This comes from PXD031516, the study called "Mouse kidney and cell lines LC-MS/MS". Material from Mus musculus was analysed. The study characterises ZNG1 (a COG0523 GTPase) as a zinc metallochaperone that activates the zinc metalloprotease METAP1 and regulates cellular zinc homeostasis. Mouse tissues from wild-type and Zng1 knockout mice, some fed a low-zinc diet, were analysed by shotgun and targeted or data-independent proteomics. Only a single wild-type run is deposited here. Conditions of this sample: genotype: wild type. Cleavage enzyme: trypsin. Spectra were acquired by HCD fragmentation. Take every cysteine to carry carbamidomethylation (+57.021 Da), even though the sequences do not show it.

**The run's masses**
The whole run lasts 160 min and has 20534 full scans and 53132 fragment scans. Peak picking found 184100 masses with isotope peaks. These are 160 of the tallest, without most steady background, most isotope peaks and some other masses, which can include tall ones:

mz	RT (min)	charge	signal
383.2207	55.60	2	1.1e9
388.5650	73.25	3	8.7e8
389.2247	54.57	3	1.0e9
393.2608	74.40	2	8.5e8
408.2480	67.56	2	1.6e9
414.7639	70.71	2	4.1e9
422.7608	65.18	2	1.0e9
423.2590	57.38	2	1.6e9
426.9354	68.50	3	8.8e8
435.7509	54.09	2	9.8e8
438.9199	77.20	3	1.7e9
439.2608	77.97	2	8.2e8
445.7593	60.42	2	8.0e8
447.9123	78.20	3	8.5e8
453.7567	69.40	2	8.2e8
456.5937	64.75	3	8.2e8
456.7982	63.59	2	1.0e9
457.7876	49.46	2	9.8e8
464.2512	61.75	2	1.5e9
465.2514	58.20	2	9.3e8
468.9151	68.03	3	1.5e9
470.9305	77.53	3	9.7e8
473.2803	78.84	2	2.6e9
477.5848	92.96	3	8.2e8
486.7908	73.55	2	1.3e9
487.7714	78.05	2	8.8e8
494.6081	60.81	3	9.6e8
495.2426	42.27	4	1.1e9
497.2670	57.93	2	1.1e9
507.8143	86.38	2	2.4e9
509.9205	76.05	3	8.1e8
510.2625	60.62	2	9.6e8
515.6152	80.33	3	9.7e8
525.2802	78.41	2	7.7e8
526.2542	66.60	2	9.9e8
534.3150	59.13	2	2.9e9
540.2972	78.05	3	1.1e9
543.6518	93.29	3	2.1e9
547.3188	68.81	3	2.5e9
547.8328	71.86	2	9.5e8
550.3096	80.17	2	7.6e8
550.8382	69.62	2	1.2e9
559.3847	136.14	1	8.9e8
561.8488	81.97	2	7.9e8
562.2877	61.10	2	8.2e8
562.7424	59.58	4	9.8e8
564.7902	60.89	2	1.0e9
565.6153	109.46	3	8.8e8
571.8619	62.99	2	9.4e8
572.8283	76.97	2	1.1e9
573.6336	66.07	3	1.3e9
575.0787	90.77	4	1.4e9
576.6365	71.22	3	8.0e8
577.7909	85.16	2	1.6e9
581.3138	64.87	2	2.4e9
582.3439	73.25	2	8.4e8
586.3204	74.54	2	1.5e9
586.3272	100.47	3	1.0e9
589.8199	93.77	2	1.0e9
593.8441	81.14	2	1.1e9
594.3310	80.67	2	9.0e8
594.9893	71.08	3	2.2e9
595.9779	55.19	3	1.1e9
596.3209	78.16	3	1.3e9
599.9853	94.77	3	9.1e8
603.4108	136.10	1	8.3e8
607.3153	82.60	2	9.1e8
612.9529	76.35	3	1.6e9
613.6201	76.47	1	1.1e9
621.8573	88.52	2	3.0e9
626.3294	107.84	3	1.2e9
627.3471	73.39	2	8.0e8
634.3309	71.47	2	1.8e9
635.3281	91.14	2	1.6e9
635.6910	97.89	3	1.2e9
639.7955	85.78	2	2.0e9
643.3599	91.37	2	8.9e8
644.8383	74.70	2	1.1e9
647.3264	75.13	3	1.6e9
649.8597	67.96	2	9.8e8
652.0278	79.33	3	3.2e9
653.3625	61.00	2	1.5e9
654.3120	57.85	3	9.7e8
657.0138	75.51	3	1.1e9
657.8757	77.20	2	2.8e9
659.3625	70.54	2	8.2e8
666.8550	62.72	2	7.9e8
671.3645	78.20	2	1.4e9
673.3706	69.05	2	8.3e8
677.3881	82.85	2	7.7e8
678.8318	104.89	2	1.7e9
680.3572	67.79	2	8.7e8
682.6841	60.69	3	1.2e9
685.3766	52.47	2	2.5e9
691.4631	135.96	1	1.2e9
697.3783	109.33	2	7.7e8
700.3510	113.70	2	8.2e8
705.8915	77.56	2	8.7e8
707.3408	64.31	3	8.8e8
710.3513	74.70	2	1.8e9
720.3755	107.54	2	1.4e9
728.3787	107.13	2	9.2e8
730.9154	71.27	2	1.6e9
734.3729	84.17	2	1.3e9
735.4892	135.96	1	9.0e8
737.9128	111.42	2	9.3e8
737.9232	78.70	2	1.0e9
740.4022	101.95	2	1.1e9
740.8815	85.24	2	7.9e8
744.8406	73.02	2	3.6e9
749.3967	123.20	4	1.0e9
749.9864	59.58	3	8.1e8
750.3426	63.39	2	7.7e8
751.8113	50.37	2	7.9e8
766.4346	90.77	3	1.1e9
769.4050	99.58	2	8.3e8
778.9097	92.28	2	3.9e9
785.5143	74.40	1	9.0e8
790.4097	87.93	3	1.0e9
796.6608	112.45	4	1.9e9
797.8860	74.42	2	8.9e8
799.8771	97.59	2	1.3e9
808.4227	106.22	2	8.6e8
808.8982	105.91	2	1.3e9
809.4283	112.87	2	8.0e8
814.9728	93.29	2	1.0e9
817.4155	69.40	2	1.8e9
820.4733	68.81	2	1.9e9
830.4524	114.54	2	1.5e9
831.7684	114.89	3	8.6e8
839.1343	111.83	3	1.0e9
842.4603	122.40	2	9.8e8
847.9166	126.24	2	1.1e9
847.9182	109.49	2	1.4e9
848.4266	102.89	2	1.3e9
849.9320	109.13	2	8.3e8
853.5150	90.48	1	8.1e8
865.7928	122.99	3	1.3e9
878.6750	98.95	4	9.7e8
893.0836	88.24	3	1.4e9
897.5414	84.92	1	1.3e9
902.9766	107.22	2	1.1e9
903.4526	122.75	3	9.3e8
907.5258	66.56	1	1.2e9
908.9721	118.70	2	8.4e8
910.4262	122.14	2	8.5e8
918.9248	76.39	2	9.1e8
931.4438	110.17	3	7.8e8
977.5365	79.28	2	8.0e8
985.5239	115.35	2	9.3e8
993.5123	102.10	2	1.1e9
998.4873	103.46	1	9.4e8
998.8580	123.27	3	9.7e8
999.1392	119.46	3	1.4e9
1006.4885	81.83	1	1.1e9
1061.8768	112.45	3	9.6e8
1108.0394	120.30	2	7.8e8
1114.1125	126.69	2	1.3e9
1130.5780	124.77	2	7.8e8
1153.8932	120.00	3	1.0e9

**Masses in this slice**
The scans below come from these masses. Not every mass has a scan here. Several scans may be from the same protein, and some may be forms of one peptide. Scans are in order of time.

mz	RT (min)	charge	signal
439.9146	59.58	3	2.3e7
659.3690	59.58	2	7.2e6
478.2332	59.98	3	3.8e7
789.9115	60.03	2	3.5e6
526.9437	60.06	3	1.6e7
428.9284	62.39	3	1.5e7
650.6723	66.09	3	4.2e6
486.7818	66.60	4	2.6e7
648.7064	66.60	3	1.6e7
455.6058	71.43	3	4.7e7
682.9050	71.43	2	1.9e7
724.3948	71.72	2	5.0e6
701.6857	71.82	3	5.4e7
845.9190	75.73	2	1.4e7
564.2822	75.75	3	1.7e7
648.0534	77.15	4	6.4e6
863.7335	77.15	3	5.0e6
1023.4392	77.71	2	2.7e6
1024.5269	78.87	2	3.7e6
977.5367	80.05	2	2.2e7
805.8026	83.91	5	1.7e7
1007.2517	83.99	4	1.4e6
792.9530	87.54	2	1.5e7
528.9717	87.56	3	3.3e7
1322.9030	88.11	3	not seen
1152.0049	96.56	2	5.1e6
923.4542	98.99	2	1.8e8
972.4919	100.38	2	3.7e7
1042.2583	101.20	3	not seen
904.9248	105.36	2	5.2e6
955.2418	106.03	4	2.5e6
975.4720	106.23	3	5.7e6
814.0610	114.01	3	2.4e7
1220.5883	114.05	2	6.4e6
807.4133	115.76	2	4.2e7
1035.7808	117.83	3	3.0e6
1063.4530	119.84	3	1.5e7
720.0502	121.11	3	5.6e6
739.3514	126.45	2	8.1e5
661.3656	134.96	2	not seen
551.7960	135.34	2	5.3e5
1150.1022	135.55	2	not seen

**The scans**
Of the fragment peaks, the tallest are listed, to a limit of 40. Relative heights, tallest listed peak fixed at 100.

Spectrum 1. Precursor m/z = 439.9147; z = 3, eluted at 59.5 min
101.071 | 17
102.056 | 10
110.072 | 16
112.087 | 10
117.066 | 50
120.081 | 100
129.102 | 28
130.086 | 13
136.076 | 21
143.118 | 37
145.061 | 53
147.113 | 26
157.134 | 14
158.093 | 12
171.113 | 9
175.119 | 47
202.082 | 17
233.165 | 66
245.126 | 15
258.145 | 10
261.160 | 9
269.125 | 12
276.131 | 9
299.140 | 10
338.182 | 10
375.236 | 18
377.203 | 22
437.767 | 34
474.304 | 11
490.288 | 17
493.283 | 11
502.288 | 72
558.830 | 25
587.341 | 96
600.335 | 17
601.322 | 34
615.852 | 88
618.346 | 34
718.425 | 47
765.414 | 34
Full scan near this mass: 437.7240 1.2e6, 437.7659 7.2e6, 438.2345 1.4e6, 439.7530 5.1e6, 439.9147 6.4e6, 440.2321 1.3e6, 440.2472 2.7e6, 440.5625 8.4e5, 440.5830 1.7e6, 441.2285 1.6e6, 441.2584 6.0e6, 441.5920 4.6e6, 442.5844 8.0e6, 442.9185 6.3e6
Assignments: 175.119 [y1], 375.236 [y3], 474.304 [y4], 718.425 [y6], 437.767 [y7++], 502.288 [y8++], 558.830 [y9++], 587.341 [y10++], 615.852 [y11++], 145.061 [b2], 202.082 [b3], 158.093 [y1-NH3], 245.126 [y2-NH3], 493.283 [y8-H2O++], 117.066 [a2], 143.118 [GI-CO internal], 171.113 [GI internal], 102.056 [imm(E)], 112.087 [imm(R-NH3)], 120.081 [imm(F)]
Peptide call: SGGIERPFVLSR
Estimated confidence: almost certain, 99%
Protein: Neutral alpha-glucosidase AB (Ganab, Q8BHN3)
Further peaks fit a co-eluting peptide: LFQLTEK [z=2] - 147.113 [y1], 261.160 [b2], 377.203 [y3], 490.288 [y4], 618.346 [y5], 765.414 [y6]

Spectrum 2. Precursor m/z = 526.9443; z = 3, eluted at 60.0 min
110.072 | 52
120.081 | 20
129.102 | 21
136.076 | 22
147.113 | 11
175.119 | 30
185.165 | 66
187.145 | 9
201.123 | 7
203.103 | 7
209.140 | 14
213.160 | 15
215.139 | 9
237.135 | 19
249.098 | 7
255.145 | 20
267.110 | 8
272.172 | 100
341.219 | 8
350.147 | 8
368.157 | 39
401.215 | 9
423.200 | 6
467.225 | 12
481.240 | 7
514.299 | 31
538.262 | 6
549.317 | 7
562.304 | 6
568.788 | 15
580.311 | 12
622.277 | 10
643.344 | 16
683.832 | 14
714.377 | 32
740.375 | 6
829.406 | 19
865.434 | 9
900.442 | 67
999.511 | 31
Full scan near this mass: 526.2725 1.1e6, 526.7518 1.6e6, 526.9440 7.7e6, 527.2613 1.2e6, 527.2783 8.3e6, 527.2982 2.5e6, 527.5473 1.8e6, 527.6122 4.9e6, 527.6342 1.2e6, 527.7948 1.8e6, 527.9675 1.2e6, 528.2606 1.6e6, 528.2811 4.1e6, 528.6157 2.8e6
Assignments: 175.119 [y1], 272.172 [y2], 401.215 [y3], 514.299 [y4], 643.344 [y5], 714.377 [y6], 829.406 [y7], 900.442 [y8], 999.511 [y9], 568.788 [y10++], 683.832 [y12++], 740.375 [y13++], 213.160 [b2], 580.311 [b5], 865.434 [b8], 255.145 [y2-NH3], 562.304 [b5-H2O], 185.165 [a2], 187.145 [LT-CO internal], 209.140 [HV-CO internal], 215.139 [LT internal], 237.135 [HV internal], 249.098 [EH-H2O internal], 267.110 [EH internal], 350.147 [TEH-H2O internal], 368.157 [TEH internal], 423.200 [HVAD internal], 467.225 [TEHV internal], 481.240 [LTEH internal], 110.072 [imm(H)]
Peptide call: VLTEHVADAELEPR
Estimated confidence: almost certain, 99%
Protein: 5-hydroxymethyl-dUMP N-hydrolase (Dnph1, Q80VJ3)

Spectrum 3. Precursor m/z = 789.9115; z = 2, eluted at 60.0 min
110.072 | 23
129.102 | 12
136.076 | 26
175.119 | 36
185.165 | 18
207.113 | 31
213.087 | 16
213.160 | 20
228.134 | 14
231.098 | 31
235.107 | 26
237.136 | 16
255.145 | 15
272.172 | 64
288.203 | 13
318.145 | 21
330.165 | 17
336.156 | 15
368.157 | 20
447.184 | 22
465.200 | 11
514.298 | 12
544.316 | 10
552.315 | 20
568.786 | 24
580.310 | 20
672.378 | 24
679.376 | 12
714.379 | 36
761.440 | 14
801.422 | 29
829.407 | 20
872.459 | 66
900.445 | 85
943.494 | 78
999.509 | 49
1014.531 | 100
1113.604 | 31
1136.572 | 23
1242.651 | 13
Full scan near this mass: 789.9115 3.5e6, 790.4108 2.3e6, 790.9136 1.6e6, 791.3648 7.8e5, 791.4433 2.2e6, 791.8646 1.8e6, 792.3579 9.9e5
Same neutral mass as scan 2, at another charge and at about the same time. Recurring here: scan 2's y1, y2, y4, y6, y7, y8, y9 and y10++.
Assignments: 175.119 [y1], 272.172 [y2], 514.298 [y4], 714.379 [y6], 829.407 [y7], 900.445 [y8], 999.509 [y9], 1136.572 [y10], 568.786 [y10++], 213.160 [b2], 580.310 [b5], 679.376 [b6], 255.145 [y2-NH3], 185.165 [a2], 552.315 [a5], 213.087 [TE-H2O internal], 231.098 [TE internal], 237.136 [HV internal], 368.157 [TEH internal], 110.072 [imm(H)]
Peptide call: VLTEHVADAELEPR
Estimated confidence: almost certain, 99%
Protein: 5-hydroxymethyl-dUMP N-hydrolase (Dnph1, Q80VJ3)
Further peaks fit a co-eluting peptide: AYTEVAAAEQQQLR [z=2] - 235.107 [b2], 288.203 [y2], 336.156 [b3], 465.200 [b4], 672.378 [y5], 801.422 [y6], 872.459 [y7], 943.494 [y8], 1014.531 [y9], 1113.604 [y10], 1242.651 [y11]

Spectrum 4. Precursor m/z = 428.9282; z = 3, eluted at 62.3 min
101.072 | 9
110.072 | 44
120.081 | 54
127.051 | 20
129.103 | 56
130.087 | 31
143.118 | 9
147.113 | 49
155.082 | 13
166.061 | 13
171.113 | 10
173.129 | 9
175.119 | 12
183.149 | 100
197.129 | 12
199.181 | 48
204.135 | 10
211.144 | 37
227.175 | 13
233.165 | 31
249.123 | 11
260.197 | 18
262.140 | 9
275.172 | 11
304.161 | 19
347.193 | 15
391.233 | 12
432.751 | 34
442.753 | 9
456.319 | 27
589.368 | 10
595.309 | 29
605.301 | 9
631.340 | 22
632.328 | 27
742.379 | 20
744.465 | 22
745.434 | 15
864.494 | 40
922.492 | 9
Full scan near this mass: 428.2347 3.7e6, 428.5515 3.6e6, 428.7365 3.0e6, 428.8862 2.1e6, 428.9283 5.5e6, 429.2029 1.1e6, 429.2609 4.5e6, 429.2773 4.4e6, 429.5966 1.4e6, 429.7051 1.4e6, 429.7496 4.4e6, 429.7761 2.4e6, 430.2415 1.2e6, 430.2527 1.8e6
Assignments: 147.113 [y1], 260.197 [y2], 456.319 [y4], 864.494 [y8], 432.751 [y8++], 391.233 [y11+++], 211.144 [b2], 129.103 [y1-H2O], 130.087 [y1-NH3], 183.149 [a2], 197.129 [PV internal], 605.301 [PSSHPV internal], 110.072 [imm(H)]
Peptide call: LPPLPSSHPVLK
Estimated confidence: highly likely, 90%
Protein: TOM1-like protein 1 (Tom1l1, Q923U0)

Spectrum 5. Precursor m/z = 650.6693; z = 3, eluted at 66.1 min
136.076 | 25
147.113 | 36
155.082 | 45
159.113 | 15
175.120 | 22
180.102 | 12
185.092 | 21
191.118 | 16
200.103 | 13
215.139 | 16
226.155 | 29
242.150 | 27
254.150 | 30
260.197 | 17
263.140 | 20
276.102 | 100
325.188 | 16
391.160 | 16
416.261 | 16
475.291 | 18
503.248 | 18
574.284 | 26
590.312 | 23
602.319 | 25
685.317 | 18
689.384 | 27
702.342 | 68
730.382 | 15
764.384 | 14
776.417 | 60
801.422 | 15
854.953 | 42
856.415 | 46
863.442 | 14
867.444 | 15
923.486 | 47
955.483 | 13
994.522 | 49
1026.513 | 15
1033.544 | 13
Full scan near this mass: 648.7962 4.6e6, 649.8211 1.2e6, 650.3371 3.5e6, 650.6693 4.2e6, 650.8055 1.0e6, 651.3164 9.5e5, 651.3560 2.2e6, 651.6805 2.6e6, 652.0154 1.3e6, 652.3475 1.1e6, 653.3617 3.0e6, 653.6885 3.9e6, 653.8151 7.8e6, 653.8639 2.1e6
Assignments: 147.113 [y1], 260.197 [y2], 475.291 [y4], 590.312 [y5], 689.384 [y6], 776.417 [y7], 923.486 [y8], 994.522 [y9], 503.248 [b5], 574.284 [b6], 702.342 [b7], 856.415 [b9], 955.483 [b10], 685.317 [b7-NH3], 155.082 [PG internal], 200.103 [AQ internal], 215.139 [TI internal], 254.150 [PGV internal], 325.188 [PGVA internal]
Peptide call: KESSAAQPGVAFSVDNTIK via the M+1 peak
Estimated confidence: almost certain, 99%
Protein: Leucine-rich repeat protein SHOC-2 (Shoc2, O88520)

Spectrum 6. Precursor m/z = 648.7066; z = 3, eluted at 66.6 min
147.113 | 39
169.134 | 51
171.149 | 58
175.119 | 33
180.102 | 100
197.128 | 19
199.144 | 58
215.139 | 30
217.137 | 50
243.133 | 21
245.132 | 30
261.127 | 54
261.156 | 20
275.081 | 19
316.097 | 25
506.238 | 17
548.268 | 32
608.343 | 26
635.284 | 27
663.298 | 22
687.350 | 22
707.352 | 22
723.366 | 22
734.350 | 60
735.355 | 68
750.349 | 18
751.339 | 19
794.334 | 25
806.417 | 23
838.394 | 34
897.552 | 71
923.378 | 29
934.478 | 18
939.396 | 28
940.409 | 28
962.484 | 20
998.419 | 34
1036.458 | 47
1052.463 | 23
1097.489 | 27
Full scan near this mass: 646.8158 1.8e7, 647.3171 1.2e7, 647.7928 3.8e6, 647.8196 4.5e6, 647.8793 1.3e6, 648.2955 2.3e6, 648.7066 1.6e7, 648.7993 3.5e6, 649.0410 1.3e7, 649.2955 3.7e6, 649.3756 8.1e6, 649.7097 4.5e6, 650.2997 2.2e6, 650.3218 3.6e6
Assignments: 147.113 [y1], 897.552 [y8], 707.352 [b7], 806.417 [b8], 934.478 [b9]
Peptide call: AAGHQELVQIPSRPLLSK
Estimated confidence: highly likely, 90%
Protein: Mitotic interactor and substrate of PLK1 (Misp, Q9D279)

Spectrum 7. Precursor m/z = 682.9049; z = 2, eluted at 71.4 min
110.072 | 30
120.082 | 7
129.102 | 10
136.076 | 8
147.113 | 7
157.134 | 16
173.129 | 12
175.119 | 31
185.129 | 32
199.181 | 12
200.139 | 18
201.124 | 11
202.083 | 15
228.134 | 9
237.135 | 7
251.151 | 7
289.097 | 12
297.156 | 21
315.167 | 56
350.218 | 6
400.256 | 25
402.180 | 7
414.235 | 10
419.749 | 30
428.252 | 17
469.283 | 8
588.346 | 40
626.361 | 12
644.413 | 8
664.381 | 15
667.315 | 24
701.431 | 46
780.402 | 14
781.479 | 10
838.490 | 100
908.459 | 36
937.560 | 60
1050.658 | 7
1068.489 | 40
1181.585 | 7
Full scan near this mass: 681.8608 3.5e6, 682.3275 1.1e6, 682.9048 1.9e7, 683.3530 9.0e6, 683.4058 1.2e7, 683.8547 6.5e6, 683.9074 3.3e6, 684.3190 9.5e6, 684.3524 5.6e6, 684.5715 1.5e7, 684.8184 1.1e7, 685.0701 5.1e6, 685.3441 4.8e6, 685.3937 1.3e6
Assignments: 175.119 [y1], 588.346 [y5], 701.431 [y6], 838.490 [y7], 419.749 [y7++], 937.560 [y8], 469.283 [y8++], 626.361 [y11++], 201.124 [b2], 315.167 [b3], 428.252 [b4], 664.381 [b6], 297.156 [b3-H2O], 173.129 [a2], 400.256 [a4], 200.139 [NI-CO internal], 202.083 [SN internal], 228.134 [NI internal], 237.135 [VH internal], 251.151 [HI internal], 350.218 [IVH internal], 414.235 [SNIV internal], 110.072 [imm(H)]
Peptide call: ISNIVHISNLVR
Estimated confidence: highly likely, 90%
Further peaks fit a co-eluting peptide: IAICGAISQYNR [z=2] - 185.129 [b2], 667.315 [y5], 780.402 [y6], 908.459 [y8], 1068.489 [y9]

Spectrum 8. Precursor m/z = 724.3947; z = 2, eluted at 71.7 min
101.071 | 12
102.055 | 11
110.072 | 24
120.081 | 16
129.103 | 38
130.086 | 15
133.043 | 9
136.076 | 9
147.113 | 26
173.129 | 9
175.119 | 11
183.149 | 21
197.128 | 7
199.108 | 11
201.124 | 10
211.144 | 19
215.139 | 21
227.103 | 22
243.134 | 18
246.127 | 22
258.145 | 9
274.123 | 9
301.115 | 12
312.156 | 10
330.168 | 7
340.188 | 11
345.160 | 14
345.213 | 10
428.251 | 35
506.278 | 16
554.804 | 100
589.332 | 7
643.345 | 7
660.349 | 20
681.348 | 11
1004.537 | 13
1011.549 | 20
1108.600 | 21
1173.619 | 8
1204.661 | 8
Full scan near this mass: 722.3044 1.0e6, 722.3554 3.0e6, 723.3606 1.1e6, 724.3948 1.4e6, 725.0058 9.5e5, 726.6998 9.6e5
Assignments: 147.113 [y1], 428.251 [y4], 643.345 [y6], 1011.549 [y10], 506.278 [y10++], 1108.600 [y11], 554.804 [y11++], 211.144 [b2], 340.188 [b3], 129.103 [y1-H2O], 130.086 [y1-NH3], 183.149 [a2], 173.129 [SL-CO internal], 197.128 [LT-H2O internal], 199.108 [PE-CO internal], 201.124 [SL internal], 215.139 [LT internal], 227.103 [PE internal], 102.055 [imm(E)]
Peptide call: LPEPPASLTNPPSK
Estimated confidence: highly likely, 90%
Protein: Ribonuclease H2 subunit B (Rnaseh2b, Q80ZV0)

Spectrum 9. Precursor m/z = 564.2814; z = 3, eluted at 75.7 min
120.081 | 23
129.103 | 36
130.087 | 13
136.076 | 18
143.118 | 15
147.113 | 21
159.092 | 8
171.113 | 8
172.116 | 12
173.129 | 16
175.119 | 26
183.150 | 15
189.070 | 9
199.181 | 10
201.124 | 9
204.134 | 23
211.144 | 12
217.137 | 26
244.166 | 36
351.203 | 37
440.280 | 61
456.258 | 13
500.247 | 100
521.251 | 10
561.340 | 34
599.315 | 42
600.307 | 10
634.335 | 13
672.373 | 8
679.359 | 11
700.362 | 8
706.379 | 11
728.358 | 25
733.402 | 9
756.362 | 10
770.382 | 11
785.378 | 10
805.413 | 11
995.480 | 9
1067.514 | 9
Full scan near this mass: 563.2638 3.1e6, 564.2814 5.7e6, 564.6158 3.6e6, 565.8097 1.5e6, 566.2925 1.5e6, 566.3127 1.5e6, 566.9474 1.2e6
Assignments: 147.113 [y1], 204.134 [y2], 351.203 [y3], 561.340 [y5], 805.413 [y7], 500.247 [b4], 599.315 [b5], 728.358 [b6], 785.378 [b7], 129.103 [y1-H2O], 130.087 [y1-NH3], 672.373 [y6-H2O], 700.362 [a6], 183.150 [PI-CO internal], 211.144 [PI internal], 120.081 [imm(F)]
Peptide call: RDLDVEGTDEPIFGK
Estimated confidence: almost certain, 99%
Protein: Exosome RNA helicase MTR4 (Mtrex, Q9CZU3)

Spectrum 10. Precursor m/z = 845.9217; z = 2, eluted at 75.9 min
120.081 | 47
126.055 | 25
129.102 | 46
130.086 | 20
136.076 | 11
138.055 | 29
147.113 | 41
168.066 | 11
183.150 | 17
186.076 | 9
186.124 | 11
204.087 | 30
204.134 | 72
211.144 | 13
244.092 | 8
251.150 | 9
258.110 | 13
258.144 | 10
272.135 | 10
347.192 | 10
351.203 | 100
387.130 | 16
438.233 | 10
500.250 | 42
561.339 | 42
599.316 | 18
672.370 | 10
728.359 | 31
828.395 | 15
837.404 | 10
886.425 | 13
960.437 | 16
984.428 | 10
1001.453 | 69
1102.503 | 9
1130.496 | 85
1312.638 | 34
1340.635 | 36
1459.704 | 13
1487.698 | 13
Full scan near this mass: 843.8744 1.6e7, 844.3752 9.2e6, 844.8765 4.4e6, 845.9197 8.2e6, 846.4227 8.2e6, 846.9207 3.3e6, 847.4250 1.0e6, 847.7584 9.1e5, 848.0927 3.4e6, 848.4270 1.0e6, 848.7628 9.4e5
The same neutral mass as scan 9, at another charge and at about the same time. Recurring here: scan 9's b4, b5, b6, y1, y2, y3 and y5.
Assignments: 147.113 [y1], 204.134 [y2], 351.203 [y3], 561.339 [y5], 272.135 [b2], 500.250 [b4], 599.316 [b5], 728.359 [b6], 886.425 [b8], 1001.453 [b9], 1130.496 [b10], 1340.635 [b12], 1487.698 [b13], 129.102 [y1-H2O], 130.086 [y1-NH3], 186.124 [y2-H2O], 672.370 [y6-H2O], 984.428 [b9-NH3], 1102.503 [a10], 1312.638 [a12], 1459.704 [a13], 837.404 [precursor-NH3++], 183.150 [PI-CO internal], 211.144 [PI internal], 120.081 [imm(F)]
Peptide call: RDLDVEGTDEPIFGK
Estimated confidence: almost certain, 99%
Protein: Exosome RNA helicase MTR4 (Mtrex, Q9CZU3)

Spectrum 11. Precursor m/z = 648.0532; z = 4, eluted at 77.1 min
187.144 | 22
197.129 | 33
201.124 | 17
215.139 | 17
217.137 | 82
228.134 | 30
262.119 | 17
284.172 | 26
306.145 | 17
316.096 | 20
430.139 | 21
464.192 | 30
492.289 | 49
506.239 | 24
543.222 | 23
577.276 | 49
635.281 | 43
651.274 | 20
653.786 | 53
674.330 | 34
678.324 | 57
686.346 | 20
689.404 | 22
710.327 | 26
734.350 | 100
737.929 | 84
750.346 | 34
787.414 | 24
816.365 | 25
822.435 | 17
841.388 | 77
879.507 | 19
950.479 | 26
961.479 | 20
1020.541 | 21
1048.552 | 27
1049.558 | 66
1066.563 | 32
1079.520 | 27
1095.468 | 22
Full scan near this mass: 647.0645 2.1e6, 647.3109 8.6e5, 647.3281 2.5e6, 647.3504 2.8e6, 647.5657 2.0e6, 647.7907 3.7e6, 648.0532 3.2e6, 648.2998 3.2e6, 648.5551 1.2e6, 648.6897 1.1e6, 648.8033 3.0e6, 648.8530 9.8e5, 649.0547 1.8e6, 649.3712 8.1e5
Assignments: 464.192 [y3], 577.276 [y4], 678.324 [y5], 841.388 [y6], 1095.468 [b9], 653.786 [b11++], 710.327 [b12++], 816.365 [b14-H2O++], 674.330 [PLHNDP internal]
Peptide call: MYSHPLHNDPNLETVYTLCER
Estimated confidence: highly likely, 90%
Protein: Exosome RNA helicase MTR4 (Mtrex, Q9CZU3)

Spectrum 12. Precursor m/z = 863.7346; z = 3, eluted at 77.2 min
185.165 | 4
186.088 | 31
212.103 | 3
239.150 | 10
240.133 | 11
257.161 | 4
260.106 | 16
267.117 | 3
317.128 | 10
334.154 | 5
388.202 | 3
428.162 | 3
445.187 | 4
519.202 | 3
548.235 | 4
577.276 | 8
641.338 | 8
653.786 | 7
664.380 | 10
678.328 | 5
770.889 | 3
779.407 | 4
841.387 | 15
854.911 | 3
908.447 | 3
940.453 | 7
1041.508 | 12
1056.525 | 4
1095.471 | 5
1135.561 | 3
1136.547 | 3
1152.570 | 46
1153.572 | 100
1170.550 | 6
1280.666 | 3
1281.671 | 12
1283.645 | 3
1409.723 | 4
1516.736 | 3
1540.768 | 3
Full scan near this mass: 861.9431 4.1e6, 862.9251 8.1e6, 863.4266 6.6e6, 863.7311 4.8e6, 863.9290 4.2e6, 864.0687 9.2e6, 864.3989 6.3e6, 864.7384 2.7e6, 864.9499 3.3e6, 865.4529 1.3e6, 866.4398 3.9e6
The same neutral mass as scan 11, at another charge and at about the same time. Shared peaks include scan 11's b9, b11++, y4, y5 and y6.
Assignments: 577.276 [y4], 678.328 [y5], 841.387 [y6], 940.453 [y7], 1041.508 [y8], 1170.550 [y9], 1283.645 [y10], 519.202 [b4], 260.106 [b4++], 1095.471 [b9], 548.235 [b9++], 653.786 [b11++], 267.117 [a2]
Peptide call: MYSHPLHNDPNLETVYTLCER
Estimated confidence: highly likely, 90%
Protein: Exosome RNA helicase MTR4 (Mtrex, Q9CZU3)
Further peaks fit a co-eluting peptide: GQMQKPFEDASFALR [z=2] - 186.088 [b2], 317.128 [b3], 445.187 [b4], 664.380 [y6], 779.407 [y7], 908.447 [y8], 1152.570 [y10], 1280.666 [y11]

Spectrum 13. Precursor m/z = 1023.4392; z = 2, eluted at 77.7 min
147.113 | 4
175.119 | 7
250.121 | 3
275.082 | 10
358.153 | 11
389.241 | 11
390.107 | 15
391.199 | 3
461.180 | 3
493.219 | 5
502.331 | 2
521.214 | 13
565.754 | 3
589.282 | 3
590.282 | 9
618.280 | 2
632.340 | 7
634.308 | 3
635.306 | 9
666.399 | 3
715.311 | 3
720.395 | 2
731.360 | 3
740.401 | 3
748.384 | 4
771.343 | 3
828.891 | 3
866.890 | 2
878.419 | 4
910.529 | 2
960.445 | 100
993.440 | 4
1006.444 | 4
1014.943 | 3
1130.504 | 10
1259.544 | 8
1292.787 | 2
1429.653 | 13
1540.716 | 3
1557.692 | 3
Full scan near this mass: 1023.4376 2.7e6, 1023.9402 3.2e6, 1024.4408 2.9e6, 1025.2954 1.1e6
Assignments: 175.119 [y1], 632.340 [y5], 878.419 [y7], 993.440 [y8], 1130.504 [y9], 565.754 [y9++], 1259.544 [y10], 1429.653 [y12], 715.311 [y12++], 1557.692 [y13], 828.891 [y14++], 275.082 [b2], 390.107 [b3], 1014.943 [precursor-NH3++]
Peptide call: NCDVQGLEHDMDEINTR
Estimated confidence: almost certain, 99%
Protein: Microtubule-actin cross-linking factor 1, isoforms 1/2/3/4 (Macf1, Q9QXZ0)

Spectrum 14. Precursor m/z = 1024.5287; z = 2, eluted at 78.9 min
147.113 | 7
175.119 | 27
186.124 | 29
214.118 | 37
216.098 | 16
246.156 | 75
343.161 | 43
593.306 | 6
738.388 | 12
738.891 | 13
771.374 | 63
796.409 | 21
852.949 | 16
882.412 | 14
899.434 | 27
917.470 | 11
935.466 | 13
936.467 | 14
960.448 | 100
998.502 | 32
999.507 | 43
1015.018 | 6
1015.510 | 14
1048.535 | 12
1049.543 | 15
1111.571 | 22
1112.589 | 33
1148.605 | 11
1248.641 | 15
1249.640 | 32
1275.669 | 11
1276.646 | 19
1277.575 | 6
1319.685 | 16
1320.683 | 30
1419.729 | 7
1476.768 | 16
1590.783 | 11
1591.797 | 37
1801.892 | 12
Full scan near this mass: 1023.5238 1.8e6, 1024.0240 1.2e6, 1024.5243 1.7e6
Assignments: 175.119 [y1], 246.156 [y2], 771.374 [y7], 899.434 [y8], 998.502 [y9], 1248.641 [y11], 1319.685 [y12], 738.388 [y14++], 214.118 [b2], 343.161 [b3], 935.466 [b9], 1048.535 [b10], 1275.669 [b12], 936.467 [b18++], 882.412 [y8-NH3], 186.124 [a2], 1015.018 [precursor-NH3++], 738.891 [y14++ isotope], 999.507 [y9 isotope], 1049.543 [b10 isotope], 1249.640 [y11 isotope], 1320.683 [y12 isotope]
Peptide call: NVELN[Deamidated]GVAHLVQPNQADAR via the M+2 peak
Estimated confidence: highly likely, 90%
Protein: tRNA (guanine(26)-N(2))-dimethyltransferase (Trmt1, Q3TX08)

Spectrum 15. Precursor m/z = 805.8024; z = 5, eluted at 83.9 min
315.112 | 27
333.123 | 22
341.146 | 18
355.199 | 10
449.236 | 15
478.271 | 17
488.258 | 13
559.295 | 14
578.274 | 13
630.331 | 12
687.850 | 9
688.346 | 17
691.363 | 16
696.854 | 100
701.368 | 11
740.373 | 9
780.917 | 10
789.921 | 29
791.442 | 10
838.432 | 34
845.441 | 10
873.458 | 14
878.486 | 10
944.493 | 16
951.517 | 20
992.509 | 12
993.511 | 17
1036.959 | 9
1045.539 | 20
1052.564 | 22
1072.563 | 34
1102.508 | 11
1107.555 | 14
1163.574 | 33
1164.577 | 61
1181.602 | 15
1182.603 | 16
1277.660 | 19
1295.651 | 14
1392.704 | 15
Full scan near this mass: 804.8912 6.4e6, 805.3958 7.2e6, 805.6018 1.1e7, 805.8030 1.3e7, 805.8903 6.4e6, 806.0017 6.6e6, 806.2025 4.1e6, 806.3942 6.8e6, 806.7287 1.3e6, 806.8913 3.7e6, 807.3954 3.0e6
Assignments: 488.258 [y4], 559.295 [y5], 630.331 [y6], 701.368 [y7], 873.458 [y9], 944.493 [y10], 1045.539 [y11], 1182.603 [y12], 789.921 [y16++], 1102.508 [b20++], 1164.577 [y12-H2O], 1277.660 [y13-H2O], 780.917 [y16-H2O++], 845.441 [y17-NH3++], 1036.959 [b19-H2O++]
Peptide call: TSQNLASSHTYDNFHSNSVLLQPVSLHTATAAAAANQR via the M+2 peak
Estimated confidence: highly likely, 85%
Lower-ranked matches: another sequence or form (less likely, 15%)
Protein: TOM1-like protein 1 (Tom1l1, Q923U0)

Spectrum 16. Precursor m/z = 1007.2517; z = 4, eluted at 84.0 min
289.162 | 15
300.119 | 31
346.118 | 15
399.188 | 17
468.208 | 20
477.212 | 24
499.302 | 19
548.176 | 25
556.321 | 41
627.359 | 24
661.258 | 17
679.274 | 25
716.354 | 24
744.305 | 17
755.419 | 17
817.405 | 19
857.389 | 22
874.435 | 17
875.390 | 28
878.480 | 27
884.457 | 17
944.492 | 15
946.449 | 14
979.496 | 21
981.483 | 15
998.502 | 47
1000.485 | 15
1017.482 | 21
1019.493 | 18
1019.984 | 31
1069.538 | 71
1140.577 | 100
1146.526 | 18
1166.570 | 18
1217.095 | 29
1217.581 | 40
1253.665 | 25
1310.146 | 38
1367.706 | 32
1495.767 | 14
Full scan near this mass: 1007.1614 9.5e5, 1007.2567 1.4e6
Assignments: no assignments
Peptide call: unassigned

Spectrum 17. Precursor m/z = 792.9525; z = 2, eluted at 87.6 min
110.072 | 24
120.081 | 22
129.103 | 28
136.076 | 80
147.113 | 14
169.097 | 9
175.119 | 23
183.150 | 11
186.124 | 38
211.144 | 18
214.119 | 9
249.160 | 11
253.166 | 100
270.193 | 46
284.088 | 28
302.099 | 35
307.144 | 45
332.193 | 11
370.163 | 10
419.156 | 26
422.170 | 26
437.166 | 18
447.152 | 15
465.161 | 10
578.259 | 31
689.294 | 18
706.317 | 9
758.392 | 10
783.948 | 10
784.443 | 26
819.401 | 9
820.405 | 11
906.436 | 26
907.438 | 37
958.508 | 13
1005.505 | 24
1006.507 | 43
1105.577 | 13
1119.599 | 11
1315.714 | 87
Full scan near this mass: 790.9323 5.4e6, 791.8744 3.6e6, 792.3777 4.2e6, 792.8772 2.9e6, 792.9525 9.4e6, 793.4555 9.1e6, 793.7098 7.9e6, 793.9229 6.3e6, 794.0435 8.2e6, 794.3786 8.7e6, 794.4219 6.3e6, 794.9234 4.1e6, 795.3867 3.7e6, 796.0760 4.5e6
Assignments: 175.119 [y1], 758.392 [y6], 958.508 [y8], 1105.577 [y9], 1315.714 [y11], 270.193 [b2], 253.166 [b2-NH3], 783.948 [precursor-H2O++], 784.443 [precursor-NH3++], 120.081 [imm(F)]
Peptide call: LRPLFSLLNQNNR
Estimated confidence: highly likely, 90%
Protein: 26S proteasome non-ATPase regulatory subunit 5 (Psmd5, Q8BJY1)
Further peaks fit a co-eluting peptide: EGDYIVSIQGVDCK [z=2] - 147.113 [y1], 302.099 [b3], 307.144 [y2], 422.170 [y3], 465.161 [b4], 578.259 [y5], 706.317 [y6], 819.401 [y7], 906.436 [y8], 1005.505 [y9]

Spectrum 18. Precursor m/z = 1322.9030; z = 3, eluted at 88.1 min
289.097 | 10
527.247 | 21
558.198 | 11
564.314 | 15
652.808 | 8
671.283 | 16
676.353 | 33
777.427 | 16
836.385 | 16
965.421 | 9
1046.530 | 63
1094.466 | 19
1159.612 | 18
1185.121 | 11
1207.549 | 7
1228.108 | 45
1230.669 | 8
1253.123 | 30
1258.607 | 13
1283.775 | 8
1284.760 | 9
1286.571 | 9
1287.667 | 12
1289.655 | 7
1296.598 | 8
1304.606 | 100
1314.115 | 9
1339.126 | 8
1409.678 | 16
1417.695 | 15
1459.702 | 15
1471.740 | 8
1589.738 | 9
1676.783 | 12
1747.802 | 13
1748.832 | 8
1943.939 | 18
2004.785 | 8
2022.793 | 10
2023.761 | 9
Assignments: 676.353 [y6], 836.385 [y7], 965.421 [y8], 1094.466 [y9], 1207.549 [y10], 1304.606 [y11], 652.808 [y11++], 1417.695 [y12], 1589.738 [y14], 1676.783 [y15], 1747.802 [y16], 1943.939 [y18], 2022.793 [b18], 558.198 [b5-H2O], 671.283 [b6-H2O], 2004.785 [b18-H2O], 289.097 [CQ internal], 527.247 [PVASGD internal]
Peptide call: EGTCQLGDQCCYSHSPAAPVASGDIPIEECPETTTK via the M+1 peak
Estimated confidence: highly likely, 85%
Lower-ranked matches: another sequence or form (less likely, 15%)
Protein: tRNA (guanine(26)-N(2))-dimethyltransferase (Trmt1, Q3TX08)

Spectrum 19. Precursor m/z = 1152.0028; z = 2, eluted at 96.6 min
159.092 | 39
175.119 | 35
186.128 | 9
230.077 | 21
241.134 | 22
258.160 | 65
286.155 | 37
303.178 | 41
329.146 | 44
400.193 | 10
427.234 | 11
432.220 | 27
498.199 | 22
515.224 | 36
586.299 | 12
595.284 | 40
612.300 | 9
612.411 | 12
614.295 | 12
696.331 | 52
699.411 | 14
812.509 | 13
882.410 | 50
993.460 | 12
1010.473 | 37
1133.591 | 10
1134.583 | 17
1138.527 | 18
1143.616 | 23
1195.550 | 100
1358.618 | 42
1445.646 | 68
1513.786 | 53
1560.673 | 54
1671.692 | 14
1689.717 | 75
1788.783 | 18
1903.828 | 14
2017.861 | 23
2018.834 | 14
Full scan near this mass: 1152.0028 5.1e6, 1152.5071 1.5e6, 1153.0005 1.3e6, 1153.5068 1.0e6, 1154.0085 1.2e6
Assignments: 175.119 [y1], 303.178 [y2], 432.220 [y3], 595.284 [y4], 696.331 [y5], 882.410 [y6], 1010.473 [y7], 1138.527 [y8], 1195.550 [y9], 1358.618 [y10], 1445.646 [y11], 1560.673 [y12], 1689.717 [y13], 1788.783 [y14], 2017.861 [y16], 286.155 [b2], 515.224 [b4], 614.295 [b5], 1671.692 [y13-H2O], 498.199 [b4-NH3], 258.160 [a2], 586.299 [a5], 230.077 [ND internal], 329.146 [VND internal], 159.092 [imm(W)]
Peptide call: WVNDVEDSYGQQWTYEQR
Estimated confidence: almost certain, 99%
Protein: Sodium/potassium-transporting ATPase subunit alpha-1 (Atp1a1, Q8VDN2)

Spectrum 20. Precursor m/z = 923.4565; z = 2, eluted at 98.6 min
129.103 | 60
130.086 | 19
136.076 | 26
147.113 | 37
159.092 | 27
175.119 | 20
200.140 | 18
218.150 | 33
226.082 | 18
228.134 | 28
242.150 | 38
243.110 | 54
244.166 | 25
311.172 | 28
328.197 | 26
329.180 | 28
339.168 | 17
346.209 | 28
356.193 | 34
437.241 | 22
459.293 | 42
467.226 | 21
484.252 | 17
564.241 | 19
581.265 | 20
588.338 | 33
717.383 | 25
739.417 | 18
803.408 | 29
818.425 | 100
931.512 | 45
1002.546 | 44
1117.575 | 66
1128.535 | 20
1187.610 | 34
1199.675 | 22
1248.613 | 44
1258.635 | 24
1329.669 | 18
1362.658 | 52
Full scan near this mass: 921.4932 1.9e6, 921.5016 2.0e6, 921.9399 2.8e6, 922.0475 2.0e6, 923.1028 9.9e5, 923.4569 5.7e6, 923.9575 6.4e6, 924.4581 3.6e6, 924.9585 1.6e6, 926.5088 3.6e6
Assignments: 147.113 [y1], 218.150 [y2], 346.209 [y3], 459.293 [y4], 588.338 [y5], 717.383 [y6], 818.425 [y7], 931.512 [y8], 1002.546 [y9], 1117.575 [y10], 1248.613 [y11], 1362.658 [y12], 242.150 [b3], 356.193 [b4], 484.252 [b5], 129.103 [y1-H2O], 130.086 [y1-NH3], 200.140 [y2-H2O], 328.197 [y3-H2O], 329.180 [y3-NH3], 339.168 [b4-NH3], 467.226 [b5-NH3], 581.265 [b6-NH3], 228.134 [LN internal], 243.110 [NQ internal]
Peptide call: AGLNQNMDAITEELQAK
Estimated confidence: almost certain, 99%
Protein: Microtubule-actin cross-linking factor 1, isoforms 1/2/3/4 (Macf1, Q9QXZ0)

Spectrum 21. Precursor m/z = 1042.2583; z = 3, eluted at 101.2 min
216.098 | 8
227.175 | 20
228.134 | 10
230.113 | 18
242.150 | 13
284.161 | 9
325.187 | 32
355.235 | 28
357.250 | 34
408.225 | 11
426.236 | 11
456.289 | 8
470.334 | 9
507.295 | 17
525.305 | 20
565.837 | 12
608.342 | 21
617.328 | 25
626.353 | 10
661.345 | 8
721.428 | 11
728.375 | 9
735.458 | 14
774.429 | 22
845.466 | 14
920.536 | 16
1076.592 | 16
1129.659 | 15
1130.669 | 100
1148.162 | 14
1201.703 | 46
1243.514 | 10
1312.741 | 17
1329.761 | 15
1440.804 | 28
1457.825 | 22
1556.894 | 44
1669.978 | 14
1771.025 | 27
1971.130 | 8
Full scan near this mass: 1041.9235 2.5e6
Assignments: no assignments
Peptide call: unknown

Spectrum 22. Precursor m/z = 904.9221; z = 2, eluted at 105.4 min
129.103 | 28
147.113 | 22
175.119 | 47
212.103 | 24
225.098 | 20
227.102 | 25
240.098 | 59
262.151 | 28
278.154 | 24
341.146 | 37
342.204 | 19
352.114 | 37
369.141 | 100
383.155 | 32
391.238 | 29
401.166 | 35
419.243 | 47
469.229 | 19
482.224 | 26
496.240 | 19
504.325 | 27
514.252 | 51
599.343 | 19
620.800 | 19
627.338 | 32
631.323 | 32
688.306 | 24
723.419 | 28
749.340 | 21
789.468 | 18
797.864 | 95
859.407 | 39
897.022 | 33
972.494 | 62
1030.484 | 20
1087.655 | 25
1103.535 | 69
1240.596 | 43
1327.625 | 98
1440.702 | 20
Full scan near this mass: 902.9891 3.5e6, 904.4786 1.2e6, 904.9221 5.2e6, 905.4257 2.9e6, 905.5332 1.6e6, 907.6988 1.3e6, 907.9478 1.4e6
Assignments: 175.119 [y1], 419.243 [y3], 631.323 [y5], 859.407 [y7], 972.494 [y8], 1103.535 [y9], 1240.596 [y10], 620.800 [y10++], 1327.625 [y11], 1440.702 [y12], 240.098 [b2], 369.141 [b3], 482.224 [b4], 352.114 [b3-NH3], 688.306 [b6-H2O], 212.103 [a2], 341.146 [a3], 225.098 [SH internal], 227.102 [PE internal]
Peptide call: [Formyl]-NPEISHMLNNPDIMR
Estimated confidence: more likely than not, 70%
Lower-ranked matches: another sequence or form (less likely, 30%)
Protein: Ubiquilin-1 (Ubqln1, Q8R317), if the peptide is right

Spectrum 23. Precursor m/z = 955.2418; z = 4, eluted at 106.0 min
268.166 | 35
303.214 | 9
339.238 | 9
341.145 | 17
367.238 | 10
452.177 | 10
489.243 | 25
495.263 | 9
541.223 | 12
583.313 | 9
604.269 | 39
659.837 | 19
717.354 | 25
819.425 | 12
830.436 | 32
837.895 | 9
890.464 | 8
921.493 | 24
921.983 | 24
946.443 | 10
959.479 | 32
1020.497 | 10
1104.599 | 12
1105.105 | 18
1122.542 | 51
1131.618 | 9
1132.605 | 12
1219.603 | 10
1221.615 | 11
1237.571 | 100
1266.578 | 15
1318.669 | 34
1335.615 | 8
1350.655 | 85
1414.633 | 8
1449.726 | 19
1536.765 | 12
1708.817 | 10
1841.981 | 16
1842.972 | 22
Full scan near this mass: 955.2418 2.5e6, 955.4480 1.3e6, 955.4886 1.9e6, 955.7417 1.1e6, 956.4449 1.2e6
Assignments: 1131.618 [y10], 1841.981 [y17], 921.493 [y17++], 1104.599 [y21++], 1335.615 [b13-H2O], 1105.105 [y21++ isotope], 1842.972 [y17 isotope]
Peptide call: IN[Deamidated]NAHTIGCNAVSWAPAVVPGSLIDQPSGQKPNYIK
Estimated confidence: less likely, 20%
Lower-ranked matches: INN[Deamidated]AHTIGCNAVSWAPAVVPGSLIDQPSGQKPNYIK (less likely, 15%); INNAHTIGCN[Deamidated]AVSWAPAVVPGSLIDQPSGQKPNYIK (less likely, 15%); another sequence or form (about even, 50%)
The site of the modification is ambiguous.
Protein: Protein SEC13 homolog (Sec13, Q9D1M0), if the peptide is right

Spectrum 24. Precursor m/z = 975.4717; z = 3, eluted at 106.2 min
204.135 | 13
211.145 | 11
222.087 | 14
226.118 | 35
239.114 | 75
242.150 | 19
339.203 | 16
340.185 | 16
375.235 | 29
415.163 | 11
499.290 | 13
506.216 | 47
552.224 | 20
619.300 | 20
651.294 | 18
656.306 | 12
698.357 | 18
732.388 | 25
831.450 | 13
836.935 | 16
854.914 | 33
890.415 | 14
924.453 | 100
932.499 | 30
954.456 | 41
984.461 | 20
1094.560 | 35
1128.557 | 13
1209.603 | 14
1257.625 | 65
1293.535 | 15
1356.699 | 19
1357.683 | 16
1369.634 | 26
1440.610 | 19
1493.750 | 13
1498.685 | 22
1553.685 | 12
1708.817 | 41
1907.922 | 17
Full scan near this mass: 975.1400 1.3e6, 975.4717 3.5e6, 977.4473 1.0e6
Assignments: 375.235 [y3], 698.357 [y6], 924.453 [y8], 1094.560 [y10], 1257.625 [y11], 1356.699 [y12], 1493.750 [y13], 1907.922 [y17], 954.456 [y17++], 340.185 [IPE internal], 415.163 [PGME internal], 552.224 [PGMEH internal], 651.294 [PGMEHV internal]
Peptide call: PTSVGLDFSLPGMEHVYGIPEHADSLR
Estimated confidence: highly likely, 90%
Protein: Neutral alpha-glucosidase AB (Ganab, Q8BHN3)

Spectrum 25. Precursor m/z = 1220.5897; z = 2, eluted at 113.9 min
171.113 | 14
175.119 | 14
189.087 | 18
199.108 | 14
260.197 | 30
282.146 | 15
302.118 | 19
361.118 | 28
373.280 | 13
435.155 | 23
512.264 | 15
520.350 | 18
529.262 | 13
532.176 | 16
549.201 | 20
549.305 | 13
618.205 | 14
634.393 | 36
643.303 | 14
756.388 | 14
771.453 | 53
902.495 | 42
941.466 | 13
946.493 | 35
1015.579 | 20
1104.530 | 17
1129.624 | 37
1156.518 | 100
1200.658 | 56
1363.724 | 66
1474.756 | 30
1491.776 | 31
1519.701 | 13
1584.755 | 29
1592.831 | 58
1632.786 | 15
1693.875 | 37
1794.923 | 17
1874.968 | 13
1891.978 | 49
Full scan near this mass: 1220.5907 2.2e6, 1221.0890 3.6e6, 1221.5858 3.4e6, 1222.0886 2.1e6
Assignments: 260.197 [y2], 373.280 [y3], 520.350 [y4], 634.393 [y5], 771.453 [y6], 902.495 [y7], 1015.579 [y8], 1129.624 [y9], 1200.658 [y10], 1363.724 [y11], 1491.776 [y12], 1592.831 [y13], 1693.875 [y14], 1794.923 [y15], 1891.978 [y16], 946.493 [y16++], 189.087 [b2], 435.155 [b4], 549.201 [b5], 1474.756 [y12-NH3], 302.118 [b3-H2O], 532.176 [b5-NH3], 171.113 [PT-CO internal], 199.108 [PT internal], 361.118 [MDN internal], 512.264 [HNFI internal], 529.262 [PTTTQ internal]
Peptide call: STMDNPTTTQYANLMHNFILK
Estimated confidence: almost certain, 99%
Protein: Dynein light chain roadblock-type 1 (Dynlrb1, P62627)

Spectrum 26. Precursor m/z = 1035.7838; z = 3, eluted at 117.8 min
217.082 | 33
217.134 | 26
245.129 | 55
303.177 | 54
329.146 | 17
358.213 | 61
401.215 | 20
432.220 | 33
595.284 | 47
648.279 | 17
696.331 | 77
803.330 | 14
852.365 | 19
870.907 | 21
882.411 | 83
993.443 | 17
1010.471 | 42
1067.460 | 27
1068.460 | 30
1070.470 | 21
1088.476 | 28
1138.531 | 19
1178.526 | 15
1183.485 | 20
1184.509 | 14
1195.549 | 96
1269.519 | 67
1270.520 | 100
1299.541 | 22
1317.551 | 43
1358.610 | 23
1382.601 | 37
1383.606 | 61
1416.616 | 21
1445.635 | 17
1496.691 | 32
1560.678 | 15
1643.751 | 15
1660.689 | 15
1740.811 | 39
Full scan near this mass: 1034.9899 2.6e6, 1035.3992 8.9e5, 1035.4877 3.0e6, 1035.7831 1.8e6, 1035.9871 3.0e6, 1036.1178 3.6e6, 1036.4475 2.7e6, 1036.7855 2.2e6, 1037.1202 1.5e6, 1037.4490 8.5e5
Compared with scan 19, this peptide measures about 802.34 Da heavier. The peaks in common include scan 19's y5, y6, y7, y8, y9, y10, y11 and y12. Shifted by that mass: that scan's b2 to 1088.476 (b8 here), b4 to 1317.551 (b10 here), b5 to 1416.616 (b11 here).
Assignments: 303.177 [y2], 432.220 [y3], 595.284 [y4], 696.331 [y5], 882.411 [y6], 1010.471 [y7], 1138.531 [y8], 1195.549 [y9], 1358.610 [y10], 1445.635 [y11], 1560.678 [y12], 803.330 [b6], 1088.476 [b8], 1317.551 [b10], 1416.616 [b11], 1660.689 [b13], 993.443 [y7-NH3], 1178.526 [y9-NH3], 1070.470 [b8-H2O], 1184.509 [b9-H2O], 1299.541 [b10-H2O], 329.146 [VND internal]
Peptide call: ETWDDRWVNDVEDSYGQQWTYEQR
Estimated confidence: almost certain, 99%
Protein: Sodium/potassium-transporting ATPase subunit alpha-1 (Atp1a1, Q8VDN2)

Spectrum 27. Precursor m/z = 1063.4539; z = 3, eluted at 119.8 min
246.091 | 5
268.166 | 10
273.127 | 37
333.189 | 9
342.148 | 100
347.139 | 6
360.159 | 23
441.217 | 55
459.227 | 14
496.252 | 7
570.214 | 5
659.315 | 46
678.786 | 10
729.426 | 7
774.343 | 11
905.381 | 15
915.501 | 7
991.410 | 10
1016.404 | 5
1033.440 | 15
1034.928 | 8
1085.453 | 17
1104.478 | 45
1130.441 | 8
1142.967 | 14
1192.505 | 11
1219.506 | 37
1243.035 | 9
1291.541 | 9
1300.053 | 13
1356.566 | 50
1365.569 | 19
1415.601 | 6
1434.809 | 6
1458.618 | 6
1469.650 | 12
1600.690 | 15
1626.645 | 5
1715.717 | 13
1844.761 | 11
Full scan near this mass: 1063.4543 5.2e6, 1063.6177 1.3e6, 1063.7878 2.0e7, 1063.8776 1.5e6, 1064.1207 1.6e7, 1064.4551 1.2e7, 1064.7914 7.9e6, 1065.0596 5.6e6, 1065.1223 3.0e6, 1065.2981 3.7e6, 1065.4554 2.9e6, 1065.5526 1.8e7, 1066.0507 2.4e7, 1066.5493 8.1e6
Assignments: 333.189 [y3], 496.252 [y4], 659.315 [y5], 774.343 [y6], 905.381 [y7], 1033.440 [y8], 1104.478 [y9], 1219.506 [y10], 1356.566 [y11], 678.786 [y11++], 1469.650 [y12], 1600.690 [y13], 1715.717 [y14], 1844.761 [y15], 991.410 [y16++], 1034.928 [y17++], 1085.453 [y18++], 1142.967 [y19++], 1192.505 [y20++], 1243.035 [y21++], 1300.053 [y22++], 1365.569 [y23++], 1458.618 [y25++], 273.127 [b2], 360.159 [b3], 459.227 [b4], 1291.541 [y22-NH3++], 342.148 [b3-H2O], 441.217 [b4-H2O], 246.091 [MN internal], 347.139 [MNT internal]
Peptide call: [Acetyl]-MVSVMNTVDTSHEDMIHDAQMDYYGTR
Estimated confidence: almost certain, 99%
Protein: Protein SEC13 homolog (Sec13, Q9D1M0)

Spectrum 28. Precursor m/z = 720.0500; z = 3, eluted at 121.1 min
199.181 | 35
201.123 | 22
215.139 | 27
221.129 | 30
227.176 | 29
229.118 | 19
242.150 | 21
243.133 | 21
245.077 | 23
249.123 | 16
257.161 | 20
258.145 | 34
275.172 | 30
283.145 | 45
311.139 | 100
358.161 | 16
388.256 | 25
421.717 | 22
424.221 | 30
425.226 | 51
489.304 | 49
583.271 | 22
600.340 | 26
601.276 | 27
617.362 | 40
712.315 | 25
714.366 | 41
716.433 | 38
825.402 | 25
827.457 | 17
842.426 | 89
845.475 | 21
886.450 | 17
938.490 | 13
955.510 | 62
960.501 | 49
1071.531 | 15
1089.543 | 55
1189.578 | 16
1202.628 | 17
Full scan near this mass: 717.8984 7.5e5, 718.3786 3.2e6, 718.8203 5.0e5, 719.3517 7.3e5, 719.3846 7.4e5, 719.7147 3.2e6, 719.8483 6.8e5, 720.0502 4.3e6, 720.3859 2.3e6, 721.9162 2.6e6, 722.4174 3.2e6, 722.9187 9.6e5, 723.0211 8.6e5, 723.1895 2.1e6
Assignments: no assignments
Peptide call: no confident match

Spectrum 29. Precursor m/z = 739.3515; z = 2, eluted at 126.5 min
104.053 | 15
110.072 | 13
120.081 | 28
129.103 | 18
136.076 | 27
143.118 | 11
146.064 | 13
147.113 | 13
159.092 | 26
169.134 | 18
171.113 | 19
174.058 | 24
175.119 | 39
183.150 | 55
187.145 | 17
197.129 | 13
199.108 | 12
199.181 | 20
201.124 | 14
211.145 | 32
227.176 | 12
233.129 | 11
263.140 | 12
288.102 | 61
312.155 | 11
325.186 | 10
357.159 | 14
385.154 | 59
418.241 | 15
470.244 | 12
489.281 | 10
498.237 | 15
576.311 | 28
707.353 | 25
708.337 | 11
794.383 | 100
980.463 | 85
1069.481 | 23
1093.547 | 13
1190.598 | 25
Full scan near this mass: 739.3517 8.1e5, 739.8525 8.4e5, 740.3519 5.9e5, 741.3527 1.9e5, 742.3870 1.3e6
Assignments: 175.119 [y1], 418.241 [y4], 489.281 [y5], 576.311 [y6], 707.353 [y7], 794.383 [y8], 980.463 [y9], 1093.547 [y10], 1190.598 [y11], 174.058 [b1], 288.102 [b2], 385.154 [b3], 498.237 [b4], 146.064 [a1], 357.159 [a3], 470.244 [a4], 183.150 [PL-CO internal], 211.145 [PL internal], 325.186 [NPL internal], 104.053 [imm(M)], 159.092 [imm(W)]
Peptide call: [Acetyl]-MNPLWSMSAGSVR
Estimated confidence: almost certain, 99%
Protein: AKT-interacting protein (Aktip, Q64362)

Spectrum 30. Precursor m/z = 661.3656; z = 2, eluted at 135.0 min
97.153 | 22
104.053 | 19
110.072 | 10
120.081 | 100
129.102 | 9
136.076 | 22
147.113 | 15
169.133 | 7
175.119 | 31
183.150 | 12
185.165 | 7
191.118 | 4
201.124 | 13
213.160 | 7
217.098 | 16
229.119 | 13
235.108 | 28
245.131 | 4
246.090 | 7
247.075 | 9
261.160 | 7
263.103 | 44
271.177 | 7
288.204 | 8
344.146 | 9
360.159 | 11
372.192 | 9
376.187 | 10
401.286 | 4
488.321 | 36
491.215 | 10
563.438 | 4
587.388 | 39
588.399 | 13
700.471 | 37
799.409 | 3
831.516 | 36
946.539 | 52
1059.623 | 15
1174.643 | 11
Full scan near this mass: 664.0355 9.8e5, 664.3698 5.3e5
Assignments: 175.119 [y1], 288.204 [y2], 401.286 [y3], 488.321 [y4], 587.388 [y5], 700.471 [y6], 831.516 [y7], 946.539 [y8], 1059.623 [y9], 1174.643 [y10], 263.103 [b2], 376.187 [b3], 491.215 [b4], 271.177 [y2-NH3], 235.108 [a2], 185.165 [LV-CO internal], 201.124 [SL internal], 213.160 [LV internal], 229.119 [DI internal], 245.131 [ML internal], 247.075 [DM internal], 344.146 [DID internal], 360.159 [IDM internal], 104.053 [imm(M)], 120.081 [imm(F)]
Peptide call: FDIDMLVSLLR
Estimated confidence: almost certain, 99%
Protein: Mitochondrial assembly of ribosomal large subunit protein 1 (Malsu1, Q9CWV0)

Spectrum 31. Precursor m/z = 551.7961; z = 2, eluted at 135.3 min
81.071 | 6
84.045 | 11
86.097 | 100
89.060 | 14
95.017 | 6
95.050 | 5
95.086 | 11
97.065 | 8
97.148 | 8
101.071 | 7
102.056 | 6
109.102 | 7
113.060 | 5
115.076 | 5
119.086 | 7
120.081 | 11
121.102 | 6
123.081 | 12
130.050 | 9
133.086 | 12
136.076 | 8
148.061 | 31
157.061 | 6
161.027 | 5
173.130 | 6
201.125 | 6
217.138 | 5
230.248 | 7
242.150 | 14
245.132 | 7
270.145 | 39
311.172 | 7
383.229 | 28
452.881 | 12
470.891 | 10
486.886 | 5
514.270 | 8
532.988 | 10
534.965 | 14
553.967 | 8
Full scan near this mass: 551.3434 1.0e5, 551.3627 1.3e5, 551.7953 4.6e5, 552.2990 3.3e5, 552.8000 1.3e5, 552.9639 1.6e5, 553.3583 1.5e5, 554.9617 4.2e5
Assignments: 148.061 [y1], 157.061 [b1], 270.145 [b2], 383.229 [b3], 514.270 [b4], 130.050 [y1-H2O], 242.150 [a2], 173.130 [SL-CO internal], 201.125 [SL internal], 217.138 [LM-CO internal], 245.132 [LM internal], 84.045 [imm(E-H2O)], 86.097 [imm(L/I)], 101.071 [imm(Q)], 102.056 [imm(E)]
Peptide call: [Formyl]-QLLMLQSLE
Estimated confidence: highly likely, 90%
Protein: AP-2 complex subunit sigma (Ap2s1, P62743)

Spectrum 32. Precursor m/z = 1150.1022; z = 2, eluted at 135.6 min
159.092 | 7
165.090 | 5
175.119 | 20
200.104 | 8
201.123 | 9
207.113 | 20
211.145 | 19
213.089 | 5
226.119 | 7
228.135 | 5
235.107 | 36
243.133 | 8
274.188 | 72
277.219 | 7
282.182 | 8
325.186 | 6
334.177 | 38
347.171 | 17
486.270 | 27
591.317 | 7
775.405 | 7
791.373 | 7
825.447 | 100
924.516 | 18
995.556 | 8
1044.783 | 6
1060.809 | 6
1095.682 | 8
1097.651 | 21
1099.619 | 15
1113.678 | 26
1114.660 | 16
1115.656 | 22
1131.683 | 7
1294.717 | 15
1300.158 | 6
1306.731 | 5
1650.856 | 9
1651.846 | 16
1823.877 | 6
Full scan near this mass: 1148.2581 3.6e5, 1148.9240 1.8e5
Assignments: no assignments
Peptide call: unknown

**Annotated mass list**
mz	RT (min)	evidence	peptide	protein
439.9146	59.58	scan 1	SGGIERPFVLSR	Ganab
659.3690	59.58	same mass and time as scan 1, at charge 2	SGGIERPFVLSR	Ganab
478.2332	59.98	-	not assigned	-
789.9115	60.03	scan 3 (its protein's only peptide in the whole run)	VLTEHVADAELEPR	Dnph1 (rests on one peptide)
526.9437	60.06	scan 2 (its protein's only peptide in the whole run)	VLTEHVADAELEPR	Dnph1 (rests on one peptide)
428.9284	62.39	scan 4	LPPLPSSHPVLK	Tom1l1
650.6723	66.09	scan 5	KESSAAQPGVAFSVDNTIK via the M+1 peak	Shoc2
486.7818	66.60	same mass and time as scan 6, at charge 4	AAGHQELVQIPSRPLLSK	Misp
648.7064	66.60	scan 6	AAGHQELVQIPSRPLLSK	Misp
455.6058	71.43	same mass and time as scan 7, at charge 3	ISNIVHISNLVR	-
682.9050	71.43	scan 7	ISNIVHISNLVR	-
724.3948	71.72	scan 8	LPEPPASLTNPPSK	Rnaseh2b
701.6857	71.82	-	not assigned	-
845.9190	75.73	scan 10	RDLDVEGTDEPIFGK	Mtrex
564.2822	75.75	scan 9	RDLDVEGTDEPIFGK	Mtrex
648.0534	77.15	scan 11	MYSHPLHNDPNLETVYTLCER	Mtrex
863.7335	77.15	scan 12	MYSHPLHNDPNLETVYTLCER	Mtrex
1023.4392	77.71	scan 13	NCDVQGLEHDMDEINTR	Macf1
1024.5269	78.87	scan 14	NVELN[Deamidated]GVAHLVQPNQADAR via the M+2 peak	Trmt1
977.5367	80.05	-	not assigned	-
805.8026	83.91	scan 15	TSQNLASSHTYDNFHSNSVLLQPVSLHTATAAAAANQR via the M+2 peak	Tom1l1
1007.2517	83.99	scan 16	not assigned	-
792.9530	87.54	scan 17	LRPLFSLLNQNNR	Psmd5
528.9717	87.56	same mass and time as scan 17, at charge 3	LRPLFSLLNQNNR	Psmd5
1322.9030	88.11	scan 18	EGTCQLGDQCCYSHSPAAPVASGDIPIEECPETTTK via the M+1 peak	Trmt1
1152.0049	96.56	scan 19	WVNDVEDSYGQQWTYEQR	Atp1a1
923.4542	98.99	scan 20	AGLNQNMDAITEELQAK	Macf1
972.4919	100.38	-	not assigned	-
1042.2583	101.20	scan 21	not assigned	-
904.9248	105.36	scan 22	[Formyl]-NPEISHMLNNPDIMR (uncertain)	Ubqln1, if the peptide is right
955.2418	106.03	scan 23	IN[Deamidated]NAHTIGCNAVSWAPAVVPGSLIDQPSGQKPNYIK (only a guess)	Sec13, if the peptide is right
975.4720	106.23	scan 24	PTSVGLDFSLPGMEHVYGIPEHADSLR	Ganab
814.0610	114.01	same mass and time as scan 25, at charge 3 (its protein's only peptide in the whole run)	STMDNPTTTQYANLMHNFILK	Dynlrb1 (rests on one peptide)
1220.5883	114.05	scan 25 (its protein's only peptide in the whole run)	STMDNPTTTQYANLMHNFILK	Dynlrb1 (rests on one peptide)
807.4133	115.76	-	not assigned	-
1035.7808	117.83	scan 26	ETWDDRWVNDVEDSYGQQWTYEQR	Atp1a1
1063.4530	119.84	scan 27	[Acetyl]-MVSVMNTVDTSHEDMIHDAQMDYYGTR	Sec13
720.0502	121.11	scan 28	not assigned	-
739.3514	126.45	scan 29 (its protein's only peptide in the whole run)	[Acetyl]-MNPLWSMSAGSVR	Aktip (rests on one peptide)
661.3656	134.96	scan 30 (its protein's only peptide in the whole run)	FDIDMLVSLLR	Malsu1 (rests on one peptide)
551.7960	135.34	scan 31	[Formyl]-QLLMLQSLE	Ap2s1
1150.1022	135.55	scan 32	not assigned	-

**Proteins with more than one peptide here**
- Scans 1 and 24: 2 peptides of Neutral alpha-glucosidase AB (Ganab, Q8BHN3). These scans cover residues 241-267 and 591-602 of its 944 residues.
- Scans 4 and 15: 2 peptides of TOM1-like protein 1 (Tom1l1, Q923U0). These scans cover residues 382-431 of its 474 residues.
- Scans 9, 10, 11 and 12: 2 peptides of Exosome RNA helicase MTR4 (Mtrex, Q9CZU3). These scans cover residues 62-76 and 802-822 of its 1040 residues.
- Scans 13 and 20: 2 peptides of Microtubule-actin cross-linking factor 1, isoforms 1/2/3/4 (Macf1, Q9QXZ0). These scans cover residues 4949-4965 and 5267-5283 of its 7354 residues.
- Scans 14 and 18: 2 peptides of tRNA (guanine(26)-N(2))-dimethyltransferase (Trmt1, Q3TX08). These scans cover residues 195-213 and 610-645 of its 663 residues.
- Scans 19 and 26: 2 peptides of Sodium/potassium-transporting ATPase subunit alpha-1 (Atp1a1, Q8VDN2). These scans cover residues 888-911 of its 1023 residues.